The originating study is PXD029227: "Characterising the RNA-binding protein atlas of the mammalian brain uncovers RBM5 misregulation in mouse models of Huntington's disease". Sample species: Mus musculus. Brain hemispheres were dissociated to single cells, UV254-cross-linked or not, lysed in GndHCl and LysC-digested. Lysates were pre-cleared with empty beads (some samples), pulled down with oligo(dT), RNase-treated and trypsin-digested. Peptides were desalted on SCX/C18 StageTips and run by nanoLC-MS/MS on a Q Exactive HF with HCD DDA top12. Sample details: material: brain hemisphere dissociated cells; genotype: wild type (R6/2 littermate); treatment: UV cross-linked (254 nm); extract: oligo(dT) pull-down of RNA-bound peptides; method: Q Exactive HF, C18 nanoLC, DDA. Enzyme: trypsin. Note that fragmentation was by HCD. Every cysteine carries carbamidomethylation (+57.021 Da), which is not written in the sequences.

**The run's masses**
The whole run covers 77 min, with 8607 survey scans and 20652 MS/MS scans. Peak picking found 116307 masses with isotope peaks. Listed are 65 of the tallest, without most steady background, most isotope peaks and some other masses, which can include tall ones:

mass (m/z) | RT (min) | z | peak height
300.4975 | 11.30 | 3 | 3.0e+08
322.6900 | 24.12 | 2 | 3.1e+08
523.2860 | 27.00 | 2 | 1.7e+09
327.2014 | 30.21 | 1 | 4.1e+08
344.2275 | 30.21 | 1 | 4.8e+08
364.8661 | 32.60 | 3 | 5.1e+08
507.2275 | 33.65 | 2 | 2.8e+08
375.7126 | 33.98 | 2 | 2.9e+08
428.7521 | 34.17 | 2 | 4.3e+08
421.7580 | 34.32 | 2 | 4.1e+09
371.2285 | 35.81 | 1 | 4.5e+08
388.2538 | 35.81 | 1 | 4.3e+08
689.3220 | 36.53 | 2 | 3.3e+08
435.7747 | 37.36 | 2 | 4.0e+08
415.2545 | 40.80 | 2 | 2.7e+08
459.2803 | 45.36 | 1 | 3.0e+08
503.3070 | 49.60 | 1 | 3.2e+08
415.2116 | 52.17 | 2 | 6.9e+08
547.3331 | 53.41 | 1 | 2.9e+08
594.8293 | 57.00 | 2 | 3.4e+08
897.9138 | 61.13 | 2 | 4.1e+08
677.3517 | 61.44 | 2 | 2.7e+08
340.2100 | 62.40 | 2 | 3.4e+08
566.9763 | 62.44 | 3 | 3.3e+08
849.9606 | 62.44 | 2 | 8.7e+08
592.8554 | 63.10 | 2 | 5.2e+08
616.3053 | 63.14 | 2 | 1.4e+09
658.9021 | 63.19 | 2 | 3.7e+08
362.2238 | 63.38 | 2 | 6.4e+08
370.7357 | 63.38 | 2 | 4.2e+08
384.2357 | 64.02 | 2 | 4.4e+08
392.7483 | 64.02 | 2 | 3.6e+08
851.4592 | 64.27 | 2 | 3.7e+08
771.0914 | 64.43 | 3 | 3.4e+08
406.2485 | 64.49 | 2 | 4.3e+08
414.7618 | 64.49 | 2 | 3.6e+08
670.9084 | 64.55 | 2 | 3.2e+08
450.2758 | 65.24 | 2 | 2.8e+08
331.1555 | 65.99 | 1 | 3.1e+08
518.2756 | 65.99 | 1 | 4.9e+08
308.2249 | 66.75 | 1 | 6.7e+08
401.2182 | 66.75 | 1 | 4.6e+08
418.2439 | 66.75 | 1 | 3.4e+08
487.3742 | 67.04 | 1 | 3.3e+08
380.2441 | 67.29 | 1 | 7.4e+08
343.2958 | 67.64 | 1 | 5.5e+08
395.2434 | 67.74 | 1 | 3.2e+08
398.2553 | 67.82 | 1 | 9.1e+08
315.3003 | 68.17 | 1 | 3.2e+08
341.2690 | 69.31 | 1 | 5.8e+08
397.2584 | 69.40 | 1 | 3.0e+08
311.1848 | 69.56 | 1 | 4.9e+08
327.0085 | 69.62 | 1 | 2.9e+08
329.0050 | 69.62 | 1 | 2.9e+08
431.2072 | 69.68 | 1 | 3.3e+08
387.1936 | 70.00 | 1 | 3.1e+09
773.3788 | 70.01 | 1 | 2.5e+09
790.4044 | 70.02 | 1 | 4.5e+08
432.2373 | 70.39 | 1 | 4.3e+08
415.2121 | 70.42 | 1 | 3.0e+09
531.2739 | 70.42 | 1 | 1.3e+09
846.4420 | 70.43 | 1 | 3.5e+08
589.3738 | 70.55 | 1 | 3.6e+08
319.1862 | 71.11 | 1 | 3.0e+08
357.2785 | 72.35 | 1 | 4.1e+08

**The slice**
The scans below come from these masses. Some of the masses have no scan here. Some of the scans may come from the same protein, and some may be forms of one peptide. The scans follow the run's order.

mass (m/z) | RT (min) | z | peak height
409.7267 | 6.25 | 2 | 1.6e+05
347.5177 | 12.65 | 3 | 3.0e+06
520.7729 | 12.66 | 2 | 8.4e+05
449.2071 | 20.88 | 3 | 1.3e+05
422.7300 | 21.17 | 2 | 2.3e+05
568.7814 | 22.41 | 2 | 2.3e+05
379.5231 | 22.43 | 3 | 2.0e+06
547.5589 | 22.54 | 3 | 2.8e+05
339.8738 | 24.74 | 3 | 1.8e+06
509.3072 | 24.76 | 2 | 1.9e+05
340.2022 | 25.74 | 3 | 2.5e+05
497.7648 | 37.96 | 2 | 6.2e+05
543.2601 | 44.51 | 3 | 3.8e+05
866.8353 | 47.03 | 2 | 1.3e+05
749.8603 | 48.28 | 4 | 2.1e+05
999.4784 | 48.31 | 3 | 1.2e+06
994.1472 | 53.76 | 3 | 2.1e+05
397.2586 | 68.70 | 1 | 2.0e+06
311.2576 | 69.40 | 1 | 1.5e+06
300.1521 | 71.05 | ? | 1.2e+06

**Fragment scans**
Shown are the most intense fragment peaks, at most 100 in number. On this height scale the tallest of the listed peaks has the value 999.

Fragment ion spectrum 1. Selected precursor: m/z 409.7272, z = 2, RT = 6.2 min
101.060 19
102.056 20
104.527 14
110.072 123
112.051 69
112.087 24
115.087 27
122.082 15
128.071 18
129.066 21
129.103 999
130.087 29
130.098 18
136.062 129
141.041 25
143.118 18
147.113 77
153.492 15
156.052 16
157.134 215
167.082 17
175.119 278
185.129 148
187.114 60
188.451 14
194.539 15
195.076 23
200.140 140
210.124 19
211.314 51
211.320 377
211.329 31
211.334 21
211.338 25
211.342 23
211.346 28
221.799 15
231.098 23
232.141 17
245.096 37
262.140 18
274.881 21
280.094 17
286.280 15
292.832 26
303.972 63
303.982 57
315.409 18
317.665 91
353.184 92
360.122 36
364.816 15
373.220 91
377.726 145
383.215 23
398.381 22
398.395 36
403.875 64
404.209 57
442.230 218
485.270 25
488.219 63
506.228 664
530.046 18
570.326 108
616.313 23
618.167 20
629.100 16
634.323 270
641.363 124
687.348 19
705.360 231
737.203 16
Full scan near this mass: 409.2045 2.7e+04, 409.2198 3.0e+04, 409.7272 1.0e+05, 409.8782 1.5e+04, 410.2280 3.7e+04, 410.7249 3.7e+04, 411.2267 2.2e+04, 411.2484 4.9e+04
Ions assigned:
129.103: y1-H2O
130.087: y1-NH3
147.113: y1
157.134: a2
185.129: b2
262.140: y2
317.665: y5++
353.184: y6++
360.122: internal-PM(+15.99)D
377.726: p-CH4SO++
442.230: y4-CH4SO
488.219: y4-H2O
506.228: y4
570.326: y5-CH4SO
616.313: y5-H2O
634.323: y5
641.363: y6-CH4SO
687.348: y6-H2O
705.360: y6
Sequences that fit: {"LAKPM(+15.99)DK": "confident"}

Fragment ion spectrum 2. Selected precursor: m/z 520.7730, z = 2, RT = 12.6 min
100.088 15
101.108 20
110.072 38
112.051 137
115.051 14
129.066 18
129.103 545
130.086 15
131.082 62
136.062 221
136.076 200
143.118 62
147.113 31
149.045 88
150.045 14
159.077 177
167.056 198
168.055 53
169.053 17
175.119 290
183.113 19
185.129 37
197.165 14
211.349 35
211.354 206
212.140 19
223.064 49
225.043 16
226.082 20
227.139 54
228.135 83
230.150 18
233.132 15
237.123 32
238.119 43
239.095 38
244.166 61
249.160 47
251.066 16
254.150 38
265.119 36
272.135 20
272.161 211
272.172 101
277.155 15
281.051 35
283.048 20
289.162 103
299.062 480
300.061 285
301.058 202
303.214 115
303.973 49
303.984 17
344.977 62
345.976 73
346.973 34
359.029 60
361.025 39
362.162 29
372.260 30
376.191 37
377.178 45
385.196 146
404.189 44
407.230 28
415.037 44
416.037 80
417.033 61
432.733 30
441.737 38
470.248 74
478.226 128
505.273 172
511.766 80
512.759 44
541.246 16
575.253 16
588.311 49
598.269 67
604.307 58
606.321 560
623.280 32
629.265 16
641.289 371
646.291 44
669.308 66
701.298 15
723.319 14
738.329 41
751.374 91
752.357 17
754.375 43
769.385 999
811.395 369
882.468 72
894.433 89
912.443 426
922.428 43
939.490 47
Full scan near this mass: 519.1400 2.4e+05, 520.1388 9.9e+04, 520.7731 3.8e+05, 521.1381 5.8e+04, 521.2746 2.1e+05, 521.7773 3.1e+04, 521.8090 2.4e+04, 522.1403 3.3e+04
Ions assigned:
101.108: imm. K
129.103: y1-H2O
130.086: y1-NH3
131.082: a2
136.076: imm. Y
147.113: y1
159.077: b2
244.166: a3
254.150: b3-H2O
272.161: b3
303.214: y2
376.191: y6-H2O++
385.196: y6++
432.733: y7-H2O++
441.737: y7++
470.248: y8++
505.273: y4
511.766: p-H2O++
588.311: y5-H2O
606.321: y5
738.329: b7
751.374: y6-H2O
752.357: y6-NH3
769.385: y6
882.468: y7
894.433: b8
939.490: y8
Sequences that fit: {"TGIYTSDRK": "confident"}

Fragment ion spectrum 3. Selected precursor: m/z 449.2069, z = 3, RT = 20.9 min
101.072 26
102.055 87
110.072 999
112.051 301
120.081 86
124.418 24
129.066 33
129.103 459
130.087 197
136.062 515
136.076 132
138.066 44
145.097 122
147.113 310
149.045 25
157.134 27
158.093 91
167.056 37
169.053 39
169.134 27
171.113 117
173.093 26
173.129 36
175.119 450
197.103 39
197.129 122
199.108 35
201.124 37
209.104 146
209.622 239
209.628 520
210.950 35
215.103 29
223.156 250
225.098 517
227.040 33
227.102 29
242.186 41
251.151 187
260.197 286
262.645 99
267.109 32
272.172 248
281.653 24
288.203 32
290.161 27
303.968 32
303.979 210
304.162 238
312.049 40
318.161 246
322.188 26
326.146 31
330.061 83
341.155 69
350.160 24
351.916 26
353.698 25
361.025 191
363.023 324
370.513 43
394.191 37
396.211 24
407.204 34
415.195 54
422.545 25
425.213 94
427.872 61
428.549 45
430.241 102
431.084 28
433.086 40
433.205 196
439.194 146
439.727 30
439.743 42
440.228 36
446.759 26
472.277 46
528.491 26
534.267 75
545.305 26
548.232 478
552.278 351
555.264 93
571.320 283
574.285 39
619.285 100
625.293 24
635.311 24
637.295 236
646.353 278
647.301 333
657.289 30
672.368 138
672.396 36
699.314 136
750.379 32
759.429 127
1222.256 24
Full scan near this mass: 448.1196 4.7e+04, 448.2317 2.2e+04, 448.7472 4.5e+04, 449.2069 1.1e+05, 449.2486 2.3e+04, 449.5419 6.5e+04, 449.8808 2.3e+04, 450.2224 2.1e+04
Ions assigned:
102.055: imm. E
110.072: imm. H
145.097: a2
158.093: y1-NH3
173.093: b2
175.119: y1
304.162: y2
341.155: b6-H2O++
350.160: b6++
415.195: y3-H2O
427.872: p-CH4SO+++
433.205: y3
439.194: b4
534.267: b5-H2O
548.232: y4
552.278: b5
647.301: y5
699.314: b6
Sequences that fit: {"TAHEIM(+15.99)VDEER": "confident"}

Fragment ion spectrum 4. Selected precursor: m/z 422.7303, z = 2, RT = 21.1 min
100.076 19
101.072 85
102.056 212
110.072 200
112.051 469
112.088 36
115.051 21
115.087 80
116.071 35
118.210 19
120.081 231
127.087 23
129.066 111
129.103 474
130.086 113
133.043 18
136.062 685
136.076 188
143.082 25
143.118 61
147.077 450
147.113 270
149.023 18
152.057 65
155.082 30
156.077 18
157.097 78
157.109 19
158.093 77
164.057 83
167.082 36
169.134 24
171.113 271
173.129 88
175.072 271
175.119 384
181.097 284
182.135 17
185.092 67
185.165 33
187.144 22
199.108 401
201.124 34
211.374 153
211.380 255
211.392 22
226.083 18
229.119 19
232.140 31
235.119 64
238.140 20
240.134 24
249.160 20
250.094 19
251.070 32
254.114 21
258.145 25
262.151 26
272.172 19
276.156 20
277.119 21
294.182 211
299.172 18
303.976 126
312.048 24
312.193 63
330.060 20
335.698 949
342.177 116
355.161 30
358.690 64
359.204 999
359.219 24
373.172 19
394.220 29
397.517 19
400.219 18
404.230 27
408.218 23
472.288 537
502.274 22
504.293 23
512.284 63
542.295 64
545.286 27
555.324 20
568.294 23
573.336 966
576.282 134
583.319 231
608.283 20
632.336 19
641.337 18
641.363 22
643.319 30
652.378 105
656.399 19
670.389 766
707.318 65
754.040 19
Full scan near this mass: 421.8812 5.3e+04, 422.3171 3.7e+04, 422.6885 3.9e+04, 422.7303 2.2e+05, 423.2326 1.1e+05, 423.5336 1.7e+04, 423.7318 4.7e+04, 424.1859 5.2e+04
Ions assigned:
112.088: imm. R-NH3
147.077: a2
157.097: internal-SP-CO
157.109: y1-H2O
158.093: y1-NH3
167.082: internal-SP-H2O
171.113: internal-PT-CO
175.072: b2
175.119: y1
181.097: internal-PT-H2O
185.092: internal-SP
199.108: internal-PT
254.114: b3-H2O
262.151: y2
294.182: internal-PTI-H2O
312.193: internal-PTI
335.698: y6++
342.177: y3-NH3
355.161: b4-H2O
359.204: y3
373.172: b4
472.288: y4
555.324: y5-H2O
573.336: y5
652.378: y6-H2O
670.389: y6
Sequences that fit: {"SSPTIPSR": "confident"}

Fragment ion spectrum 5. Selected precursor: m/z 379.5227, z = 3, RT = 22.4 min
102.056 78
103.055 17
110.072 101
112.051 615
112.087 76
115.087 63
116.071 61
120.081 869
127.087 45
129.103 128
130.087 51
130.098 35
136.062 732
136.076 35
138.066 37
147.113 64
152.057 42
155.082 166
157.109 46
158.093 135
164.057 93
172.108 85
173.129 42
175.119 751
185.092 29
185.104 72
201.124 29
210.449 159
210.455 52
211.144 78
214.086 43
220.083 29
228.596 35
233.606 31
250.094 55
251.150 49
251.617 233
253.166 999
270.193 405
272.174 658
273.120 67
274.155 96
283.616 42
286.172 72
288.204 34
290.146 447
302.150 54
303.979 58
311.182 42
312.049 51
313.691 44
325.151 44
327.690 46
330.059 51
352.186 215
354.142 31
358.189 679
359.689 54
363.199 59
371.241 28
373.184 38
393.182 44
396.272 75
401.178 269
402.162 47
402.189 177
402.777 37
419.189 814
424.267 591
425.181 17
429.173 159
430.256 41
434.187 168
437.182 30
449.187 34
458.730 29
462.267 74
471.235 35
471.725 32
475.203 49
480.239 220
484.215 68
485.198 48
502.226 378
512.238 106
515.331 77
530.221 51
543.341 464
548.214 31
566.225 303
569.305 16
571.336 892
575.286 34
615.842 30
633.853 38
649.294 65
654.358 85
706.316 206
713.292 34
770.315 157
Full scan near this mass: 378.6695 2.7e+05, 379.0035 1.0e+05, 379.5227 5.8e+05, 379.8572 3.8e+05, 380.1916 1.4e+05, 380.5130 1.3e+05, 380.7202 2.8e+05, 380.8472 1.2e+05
Ions assigned:
102.056: imm. E
112.087: imm. R-NH3
120.081: imm. F
127.087: b2-NH3++
155.082: internal-PG
157.109: y1-H2O
158.093: y1-NH3
175.119: y1
251.617: y4-CH4SO++
253.166: b2-NH3
270.193: b2
273.120: y2-NH3
283.616: y4++
286.172: b5++
290.146: y2
302.150: internal-PGF
311.182: internal-RPG
358.189: p-CH4SO+++
359.689: b6++
396.272: a4
401.178: y3-H2O
402.162: y3-NH3
402.189: y7-CH4SO++
419.189: y3
424.267: b4
425.181: y7-H2O++
434.187: y7++
449.187: internal-PGFM(+15.99)
480.239: y8-CH4SO++
502.226: y4-CH4SO
512.238: y8++
543.341: a5
548.214: y4-H2O
566.225: y4
571.336: b5
649.294: y5-CH4SO
706.316: y6-CH4SO
713.292: y5
770.315: y6
Sequences that fit: {"LRPGFM(+15.99)EDR": "confident"}

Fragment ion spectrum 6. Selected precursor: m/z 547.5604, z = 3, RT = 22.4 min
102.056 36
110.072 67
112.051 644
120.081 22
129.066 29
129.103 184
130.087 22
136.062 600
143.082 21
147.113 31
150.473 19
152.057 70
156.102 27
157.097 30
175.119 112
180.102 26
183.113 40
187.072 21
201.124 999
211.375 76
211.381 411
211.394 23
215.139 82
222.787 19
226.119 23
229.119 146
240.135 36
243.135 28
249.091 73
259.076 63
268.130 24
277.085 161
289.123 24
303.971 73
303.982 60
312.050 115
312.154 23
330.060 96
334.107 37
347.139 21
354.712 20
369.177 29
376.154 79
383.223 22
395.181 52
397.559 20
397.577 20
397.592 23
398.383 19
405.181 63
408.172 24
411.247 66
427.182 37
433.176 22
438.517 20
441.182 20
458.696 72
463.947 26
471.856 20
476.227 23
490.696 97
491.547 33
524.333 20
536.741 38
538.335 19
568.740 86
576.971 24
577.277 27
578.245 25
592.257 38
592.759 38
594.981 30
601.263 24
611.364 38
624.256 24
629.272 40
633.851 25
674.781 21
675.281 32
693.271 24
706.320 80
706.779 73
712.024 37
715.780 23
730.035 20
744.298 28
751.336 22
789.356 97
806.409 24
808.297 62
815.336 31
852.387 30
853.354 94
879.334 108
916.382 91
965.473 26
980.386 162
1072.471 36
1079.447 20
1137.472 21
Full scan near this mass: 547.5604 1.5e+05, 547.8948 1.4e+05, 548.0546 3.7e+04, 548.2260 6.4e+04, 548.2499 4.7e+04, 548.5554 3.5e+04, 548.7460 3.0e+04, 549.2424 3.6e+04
Ions assigned:
102.056: imm. E
110.072: imm. H
129.103: y1-H2O
130.087: y1-NH3
147.113: y1
201.124: a2
229.119: b2
312.154: b3-CH4SO
334.107: internal-M(+15.99)EG
347.139: y5++
376.154: b3
433.176: internal-M(+15.99)EGV
441.182: y3
490.696: y8++
568.740: y10++
578.245: y4
624.256: y11-H2O++
674.781: y12-CH4SO++
675.281: y12-CH4SO++ M+1
693.271: y5
706.779: y12++
808.297: y6
879.334: y7
980.386: y8
1079.447: y9
Sequences that fit: {"DIM(+15.99)EGVTADDHMM(+31.99)K": "possible", "DIM(+15.99)EGVTADDHM(+31.99)MK": "possible"}

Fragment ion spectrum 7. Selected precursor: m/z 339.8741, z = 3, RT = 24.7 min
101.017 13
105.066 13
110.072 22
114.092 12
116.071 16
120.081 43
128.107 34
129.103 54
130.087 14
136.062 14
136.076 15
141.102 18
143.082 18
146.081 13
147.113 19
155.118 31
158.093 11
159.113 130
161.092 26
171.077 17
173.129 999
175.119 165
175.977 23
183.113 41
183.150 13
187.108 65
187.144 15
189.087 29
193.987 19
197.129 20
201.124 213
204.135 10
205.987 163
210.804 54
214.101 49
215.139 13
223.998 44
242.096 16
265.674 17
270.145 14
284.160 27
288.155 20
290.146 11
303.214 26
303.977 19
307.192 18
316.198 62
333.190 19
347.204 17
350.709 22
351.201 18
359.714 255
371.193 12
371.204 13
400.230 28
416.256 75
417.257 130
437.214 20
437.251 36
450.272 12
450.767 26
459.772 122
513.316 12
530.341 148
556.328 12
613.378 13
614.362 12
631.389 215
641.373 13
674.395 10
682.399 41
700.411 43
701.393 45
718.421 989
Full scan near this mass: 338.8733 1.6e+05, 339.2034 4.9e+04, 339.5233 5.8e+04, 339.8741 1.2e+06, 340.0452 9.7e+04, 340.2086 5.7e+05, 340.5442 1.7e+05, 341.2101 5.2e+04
Ions assigned:
158.093: y1-NH3
159.113: a2
161.092: internal-ST-CO
171.077: internal-ST-H2O
173.129: internal-SI-CO
175.119: y1
183.113: internal-SI-H2O
187.108: b2
187.144: internal-TL-CO
189.087: internal-ST
197.129: internal-TL-H2O
201.124: internal-SI
215.139: internal-TL
265.674: y4++
270.145: internal-SIS-H2O
288.155: internal-SIS
303.214: y2
307.192: y5-H2O++
316.198: y5++
350.709: y6-H2O++
351.201: y6-NH3++
359.714: y6++
400.230: y3-NH3
416.256: y7++
417.257: y3
450.767: y8-H2O++
459.772: y8++
513.316: y4-NH3
530.341: y4
613.378: y5-H2O
614.362: y5-NH3
631.389: y5
700.411: y6-H2O
701.393: y6-NH3
718.421: y6
Sequences that fit: {"VSISTLNKR": "confident"}

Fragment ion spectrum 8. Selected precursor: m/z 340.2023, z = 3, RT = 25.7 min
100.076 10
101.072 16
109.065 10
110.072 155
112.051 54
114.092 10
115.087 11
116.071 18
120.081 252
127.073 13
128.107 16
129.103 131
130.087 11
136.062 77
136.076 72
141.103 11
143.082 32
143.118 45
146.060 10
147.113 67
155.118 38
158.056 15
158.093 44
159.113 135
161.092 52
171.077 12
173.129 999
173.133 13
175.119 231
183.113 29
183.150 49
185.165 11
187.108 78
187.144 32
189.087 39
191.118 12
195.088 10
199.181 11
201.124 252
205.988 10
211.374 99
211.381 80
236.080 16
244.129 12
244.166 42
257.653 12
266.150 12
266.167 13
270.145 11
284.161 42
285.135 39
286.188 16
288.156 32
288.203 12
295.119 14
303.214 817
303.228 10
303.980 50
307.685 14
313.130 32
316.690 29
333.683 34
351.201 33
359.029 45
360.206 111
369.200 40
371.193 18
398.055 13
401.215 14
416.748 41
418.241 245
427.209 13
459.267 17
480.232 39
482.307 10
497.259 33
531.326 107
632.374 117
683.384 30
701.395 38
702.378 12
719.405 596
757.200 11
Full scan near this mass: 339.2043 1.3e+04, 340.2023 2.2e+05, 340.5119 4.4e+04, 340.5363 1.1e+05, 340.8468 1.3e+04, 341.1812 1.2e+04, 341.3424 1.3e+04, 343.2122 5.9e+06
Relative to scan 7, this peptide measures about 0.98 Da heavier. Recurring here: that scan's b2, y1 and y2. Moved by the same mass, divided by the ion's charge: that scan's y3 to 418.241, y4 to 531.326, y4++ to 266.167, y5 to 632.374, y5++ to 316.690.
Ions assigned:
158.093: y1-NH3
159.113: a2
161.092: internal-ST-CO
171.077: internal-ST-H2O
173.129: internal-SI-CO
175.119: y1
183.113: internal-SI-H2O
187.108: b2
189.087: internal-ST
201.124: internal-SI
244.129: internal-N(+0.98)K
257.653: y4-NH3++
266.167: y4++
270.145: internal-SIS-H2O
286.188: y2-NH3
288.156: internal-SIS
303.214: y2
307.685: y5-H2O++
316.690: y5++
351.201: y6-H2O++
360.206: y6++
401.215: y3-NH3
416.748: y7++
418.241: y3
531.326: y4
632.374: y5
701.395: y6-H2O
702.378: y6-NH3
719.405: y6
Sequences that fit: {"VSISTLN(+0.98)KR": "confident"}

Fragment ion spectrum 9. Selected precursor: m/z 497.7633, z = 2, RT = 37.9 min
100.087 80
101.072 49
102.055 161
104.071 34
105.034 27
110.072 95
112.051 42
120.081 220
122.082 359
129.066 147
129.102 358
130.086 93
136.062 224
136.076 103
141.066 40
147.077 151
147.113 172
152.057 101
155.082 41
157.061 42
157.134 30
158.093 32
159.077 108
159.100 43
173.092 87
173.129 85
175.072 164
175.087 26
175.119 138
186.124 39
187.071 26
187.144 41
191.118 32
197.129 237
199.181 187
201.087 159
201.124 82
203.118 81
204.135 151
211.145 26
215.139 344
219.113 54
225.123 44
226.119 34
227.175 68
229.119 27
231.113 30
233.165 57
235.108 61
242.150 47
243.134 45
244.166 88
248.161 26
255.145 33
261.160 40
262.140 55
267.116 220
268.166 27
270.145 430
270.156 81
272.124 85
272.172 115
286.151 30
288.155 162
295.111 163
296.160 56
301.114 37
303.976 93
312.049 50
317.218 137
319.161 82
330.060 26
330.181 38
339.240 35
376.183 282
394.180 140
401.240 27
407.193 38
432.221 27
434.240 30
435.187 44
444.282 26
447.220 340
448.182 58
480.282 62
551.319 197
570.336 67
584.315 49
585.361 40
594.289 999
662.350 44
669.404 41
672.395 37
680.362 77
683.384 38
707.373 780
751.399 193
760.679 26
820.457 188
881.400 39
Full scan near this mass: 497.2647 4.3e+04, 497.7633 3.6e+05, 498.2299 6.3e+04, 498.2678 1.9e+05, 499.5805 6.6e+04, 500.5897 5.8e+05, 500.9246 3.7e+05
Ions assigned:
120.081: imm. F
129.102: y1-H2O
130.086: y1-NH3
147.077: a2
147.113: y1
157.061: b2-H2O
175.072: b2
262.140: y2
270.145: b3-H2O
288.155: b3
301.114: internal-AGGD
319.161: y3
376.183: y4
401.240: b4
447.220: y5
594.289: y6
707.373: y7
820.457: y8
Sequences that fit: {"SSIIFAGGDK": "confident"}

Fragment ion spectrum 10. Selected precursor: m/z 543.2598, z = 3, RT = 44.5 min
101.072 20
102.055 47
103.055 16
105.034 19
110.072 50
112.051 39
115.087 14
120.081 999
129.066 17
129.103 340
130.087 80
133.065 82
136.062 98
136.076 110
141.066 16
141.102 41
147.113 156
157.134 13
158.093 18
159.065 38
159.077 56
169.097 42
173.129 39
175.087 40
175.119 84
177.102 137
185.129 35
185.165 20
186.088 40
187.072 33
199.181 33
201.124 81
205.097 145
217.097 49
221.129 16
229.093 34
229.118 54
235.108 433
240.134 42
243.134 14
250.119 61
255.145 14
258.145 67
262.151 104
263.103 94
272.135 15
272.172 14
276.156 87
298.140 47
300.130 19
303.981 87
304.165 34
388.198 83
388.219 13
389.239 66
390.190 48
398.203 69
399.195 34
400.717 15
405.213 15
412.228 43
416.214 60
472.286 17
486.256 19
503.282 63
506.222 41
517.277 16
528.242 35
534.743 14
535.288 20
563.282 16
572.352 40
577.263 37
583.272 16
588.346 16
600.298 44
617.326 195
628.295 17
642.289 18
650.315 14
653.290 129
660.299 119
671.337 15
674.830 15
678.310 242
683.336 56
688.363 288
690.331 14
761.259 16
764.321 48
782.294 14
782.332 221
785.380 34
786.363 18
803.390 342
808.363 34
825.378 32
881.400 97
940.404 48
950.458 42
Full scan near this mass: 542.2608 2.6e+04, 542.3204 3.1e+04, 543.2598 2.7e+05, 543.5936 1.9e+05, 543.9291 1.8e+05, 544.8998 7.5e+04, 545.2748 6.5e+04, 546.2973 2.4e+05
Ions assigned:
102.055: imm. E
120.081: imm. F
129.103: y1-H2O
130.087: y1-NH3
141.066: internal-GT-H2O
147.113: y1
158.093: internal-AN-CO
159.077: internal-GT
186.088: internal-AN
187.072: internal-EG
229.093: internal-NN
235.108: a2
243.134: internal-LE
258.145: y2-H2O
263.103: b2
276.156: y2
300.130: internal-ANN
389.239: y3
405.213: internal-FKE
416.214: internal-KEGT
486.256: y4-NH3
503.282: y4
506.222: b9++
577.263: b5
600.298: y5-NH3
617.326: y5
650.315: a6
660.299: b6-H2O
671.337: y6-NH3
678.310: b6
683.336: y12++
688.363: y6
785.380: y7-H2O
786.363: y7-NH3
803.390: y7
825.378: b7
940.404: b8
950.458: y8
Sequences that fit: {"DFKEGTFDANNLEK": "confident"}

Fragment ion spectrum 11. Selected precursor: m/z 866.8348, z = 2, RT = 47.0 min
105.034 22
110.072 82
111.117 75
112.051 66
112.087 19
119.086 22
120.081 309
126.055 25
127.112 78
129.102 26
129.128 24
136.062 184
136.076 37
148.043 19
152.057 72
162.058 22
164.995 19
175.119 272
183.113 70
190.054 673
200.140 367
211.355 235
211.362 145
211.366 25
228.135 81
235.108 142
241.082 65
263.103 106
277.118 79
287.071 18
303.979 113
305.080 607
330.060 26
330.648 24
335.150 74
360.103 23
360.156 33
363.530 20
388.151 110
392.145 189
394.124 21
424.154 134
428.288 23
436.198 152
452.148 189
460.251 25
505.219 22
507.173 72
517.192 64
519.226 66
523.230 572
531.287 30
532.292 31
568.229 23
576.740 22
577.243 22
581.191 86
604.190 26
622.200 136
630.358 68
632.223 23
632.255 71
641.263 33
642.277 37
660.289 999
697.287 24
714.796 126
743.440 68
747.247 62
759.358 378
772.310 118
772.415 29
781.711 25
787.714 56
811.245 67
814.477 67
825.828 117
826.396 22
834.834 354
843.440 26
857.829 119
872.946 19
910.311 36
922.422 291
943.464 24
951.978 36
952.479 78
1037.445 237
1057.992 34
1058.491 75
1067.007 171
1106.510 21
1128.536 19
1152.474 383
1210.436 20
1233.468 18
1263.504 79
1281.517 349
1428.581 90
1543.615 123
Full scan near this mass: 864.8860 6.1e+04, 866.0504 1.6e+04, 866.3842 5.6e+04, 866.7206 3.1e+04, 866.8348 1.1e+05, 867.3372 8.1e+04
Ions assigned:
110.072: imm. H
112.087: imm. R-NH3
120.081: imm. F
136.076: imm. Y
162.058: a1
175.119: y1
190.054: b1
235.108: internal-DF-CO
241.082: b2-CH4SO
263.103: internal-DF
277.118: internal-FE
287.071: b2-H2O
305.080: b2
335.150: y2
360.103: internal-EDD
388.151: b3-CH4SO
392.145: internal-DFE
394.124: internal-DDY
424.154: a3
436.198: y3
452.148: b3
505.219: y4-H2O
507.173: internal-DFED
517.192: b4-CH4SO
519.226: y8++
523.230: y4
568.229: y9-NH3++
576.740: y9++
577.243: y9++ M+1
581.191: b4
632.223: b5-CH4SO
632.255: y10-H2O++
641.263: y10++
642.277: y5-H2O
660.289: y5
714.796: y11++
747.247: b6-CH4SO
759.358: y6
772.310: y12++
811.245: b6
834.834: p-CH4SO++
857.829: p-H2O++
910.311: b7-CH4SO
922.422: y7
1037.445: y8
1152.474: y9
1210.436: b9
1233.468: b10-CH4SO
1263.504: y10-H2O
1281.517: y10
1428.581: y11
1543.615: y12
Sequences that fit: {"(+42.01)-M(+15.99)DFEDDYVHSTCR": "confident"}

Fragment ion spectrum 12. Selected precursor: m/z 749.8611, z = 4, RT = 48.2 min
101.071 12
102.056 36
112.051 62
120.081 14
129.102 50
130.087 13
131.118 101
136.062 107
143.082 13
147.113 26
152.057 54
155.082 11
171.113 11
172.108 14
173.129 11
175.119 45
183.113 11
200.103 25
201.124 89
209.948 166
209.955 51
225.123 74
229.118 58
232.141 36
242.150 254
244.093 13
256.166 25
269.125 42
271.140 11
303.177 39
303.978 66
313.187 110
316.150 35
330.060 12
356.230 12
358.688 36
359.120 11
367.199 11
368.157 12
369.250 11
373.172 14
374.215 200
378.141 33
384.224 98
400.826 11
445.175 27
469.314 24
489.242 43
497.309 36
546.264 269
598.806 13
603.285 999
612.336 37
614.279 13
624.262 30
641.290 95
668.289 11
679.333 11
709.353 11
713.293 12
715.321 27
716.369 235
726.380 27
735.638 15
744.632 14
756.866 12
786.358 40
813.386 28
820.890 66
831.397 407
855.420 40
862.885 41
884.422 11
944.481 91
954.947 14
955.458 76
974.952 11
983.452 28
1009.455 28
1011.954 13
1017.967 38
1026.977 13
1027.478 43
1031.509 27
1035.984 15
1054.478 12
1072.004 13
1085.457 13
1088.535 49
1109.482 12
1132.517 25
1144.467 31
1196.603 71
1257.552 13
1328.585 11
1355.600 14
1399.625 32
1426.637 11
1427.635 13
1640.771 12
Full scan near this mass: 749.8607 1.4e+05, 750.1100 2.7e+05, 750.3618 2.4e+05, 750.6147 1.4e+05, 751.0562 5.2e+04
Ions assigned:
101.071: imm. Q
102.056: imm. E
143.082: internal-AA
155.082: internal-PG
171.113: internal-LG
172.108: internal-QA-CO
173.129: internal-SL-CO
175.119: y1
183.113: internal-SL-H2O
200.103: internal-QA
201.124: internal-SL
225.123: b2-NH3
229.118: internal-LD
232.141: y2
242.150: b2
244.093: internal-NE
256.166: internal-AAL
269.125: internal-PGN
271.140: internal-QAA
303.177: y3
313.187: b3
316.150: internal-SLD
356.230: a4
358.688: y8++
359.120: internal-DNE
367.199: b4-NH3
373.172: internal-GSLD
374.215: y4
384.224: b4
445.175: internal-PAM(+15.99)E
469.314: a5
489.242: y5
497.309: b5
546.264: y6
598.806: b12++
603.285: y7
612.336: b6
709.353: b7-NH3
716.369: y8
726.380: b7
813.386: y9-H2O
820.890: b16++
831.397: y9
855.420: b8
944.481: y10
954.947: b19++
974.952: b20-NH3++
983.452: b20++
1017.967: b21-H2O++
1026.977: b21++
1027.478: y22-NH3++
1031.509: y11
1035.984: y22++
1088.535: y12
1132.517: b23-NH3++
1196.603: b12
1640.771: b16
Sequences that fit: {"LQAALDNEAGGRPAM(+15.99)EPGNGSLDLGGDAAGR": "confident"}

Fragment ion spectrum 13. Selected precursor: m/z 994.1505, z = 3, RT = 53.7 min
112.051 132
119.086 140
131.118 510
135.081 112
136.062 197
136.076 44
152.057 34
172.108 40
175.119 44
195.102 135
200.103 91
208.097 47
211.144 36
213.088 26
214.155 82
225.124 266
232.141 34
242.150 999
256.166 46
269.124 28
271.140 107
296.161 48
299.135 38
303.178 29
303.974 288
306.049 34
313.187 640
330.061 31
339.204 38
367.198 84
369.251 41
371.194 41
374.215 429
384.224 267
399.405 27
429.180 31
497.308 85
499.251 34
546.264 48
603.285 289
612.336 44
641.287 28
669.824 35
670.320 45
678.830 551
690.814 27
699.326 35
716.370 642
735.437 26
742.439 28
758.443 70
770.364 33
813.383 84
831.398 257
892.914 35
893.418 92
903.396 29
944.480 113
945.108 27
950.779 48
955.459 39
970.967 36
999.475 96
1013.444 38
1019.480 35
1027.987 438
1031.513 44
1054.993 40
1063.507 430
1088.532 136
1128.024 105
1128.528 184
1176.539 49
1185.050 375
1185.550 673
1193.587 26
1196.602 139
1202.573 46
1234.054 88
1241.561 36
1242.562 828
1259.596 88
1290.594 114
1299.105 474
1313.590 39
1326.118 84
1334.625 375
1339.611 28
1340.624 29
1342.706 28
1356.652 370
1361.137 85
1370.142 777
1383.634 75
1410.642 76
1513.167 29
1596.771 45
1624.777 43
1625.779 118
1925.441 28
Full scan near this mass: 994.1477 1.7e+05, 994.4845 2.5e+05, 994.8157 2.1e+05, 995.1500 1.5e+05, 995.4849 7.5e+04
Compared with scan 12, the neutral mass is about 15.99 Da lighter. The peaks in common include that scan's y4, y6, y7, y8, y9, y10, y11 and y12. Moved by the same mass, divided by the ion's charge: that scan's b16 to 1624.777, y22++ to 1027.987.
Ions assigned:
172.108: internal-QA-CO
175.119: y1
200.103: internal-QA
214.155: a2
225.124: b2-NH3
232.141: y2
242.150: b2
256.166: internal-AAL
269.124: internal-PGN
271.140: internal-QAA
296.161: b3-NH3
303.178: y3
313.187: b3
367.198: b4-NH3
371.194: internal-AALD
374.215: y4
384.224: b4
429.180: internal-PAME
497.308: b5
546.264: y6
603.285: y7
612.336: b6
669.824: y15-H2O++
670.320: y15-NH3++
678.830: y15++
716.370: y8
813.383: y9-H2O
831.398: y9
892.914: y19++
944.480: y10
970.967: y20++
999.475: y21++
1019.480: y22-NH3++
1027.987: y22++
1031.513: y11
1054.993: y23-NH3++
1063.507: y23++
1088.532: y12
1128.024: y24++
1128.528: y24++ M+1
1176.539: y25-NH3++
1185.050: y25++
1185.550: y13-NH3
1196.602: b12
1202.573: y13
1234.054: y26-NH3++
1242.562: y26++
1259.596: y14
1290.594: y27-NH3++
1299.105: y27++
1326.118: y28-NH3++
1334.625: y28++
1356.652: y15
1361.137: y29-H2O++
1370.142: y29++
1596.771: a16
1624.777: b16
Sequences that fit: {"LQAALDNEAGGRPAMEPGNGSLDLGGDAAGR": "confident"}

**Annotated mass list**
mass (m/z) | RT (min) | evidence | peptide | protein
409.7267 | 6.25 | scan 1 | LAKPM(+15.99)DK | Znf326
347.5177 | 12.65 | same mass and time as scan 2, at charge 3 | TGIYTSDRK | Mrpl41
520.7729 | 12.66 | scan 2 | TGIYTSDRK | Mrpl41
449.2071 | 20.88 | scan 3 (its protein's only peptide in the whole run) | TAHEIM(+15.99)VDEER | Mrpl1 (rests on one peptide)
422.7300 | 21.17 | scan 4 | SSPTIPSR | Uqcr10
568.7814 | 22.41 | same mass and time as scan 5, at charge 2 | LRPGFM(+15.99)EDR | Znf326
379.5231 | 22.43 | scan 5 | LRPGFM(+15.99)EDR | Znf326
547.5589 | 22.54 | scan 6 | DIM(+15.99)EGVTADDHMM(+31.99)K (site uncertain) | Znf326
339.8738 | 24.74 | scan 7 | VSISTLNKR | Negr1
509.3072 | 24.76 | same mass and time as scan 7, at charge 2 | VSISTLNKR | Negr1
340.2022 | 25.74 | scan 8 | VSISTLN(+0.98)KR | Negr1
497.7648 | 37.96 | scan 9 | SSIIFAGGDK | Negr1
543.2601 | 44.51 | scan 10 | DFKEGTFDANNLEK | Mrpl41
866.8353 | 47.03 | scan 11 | (+42.01)-M(+15.99)DFEDDYVHSTCR | Znf326
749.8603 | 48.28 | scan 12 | LQAALDNEAGGRPAM(+15.99)EPGNGSLDLGGDAAGR | Hnrnpu
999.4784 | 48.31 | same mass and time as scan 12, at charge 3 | LQAALDNEAGGRPAM(+15.99)EPGNGSLDLGGDAAGR | Hnrnpu
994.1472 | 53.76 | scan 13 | LQAALDNEAGGRPAMEPGNGSLDLGGDAAGR | Hnrnpu
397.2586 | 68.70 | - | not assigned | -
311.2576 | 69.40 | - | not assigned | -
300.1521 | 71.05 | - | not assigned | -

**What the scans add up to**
- Scans 1, 5, 6 and 11: 4 peptides of DBIRD complex subunit ZNF326 (Znf326, O88291). These scans cover residues 1-13, 141-149, 258-264 and 388-401 of its 580 residues.
- Scans 2 and 10: 2 peptides of Large ribosomal subunit protein mL41 (Mrpl41, Q9CQN7). These scans cover residues 39-47 and 101-114 of its 135 residues.
- Scans 7, 8 and 9: 2 peptides of Neuronal growth regulator 1 (Negr1, Q80Z24). These scans cover residues 69-78 and 85-93 of its 348 residues.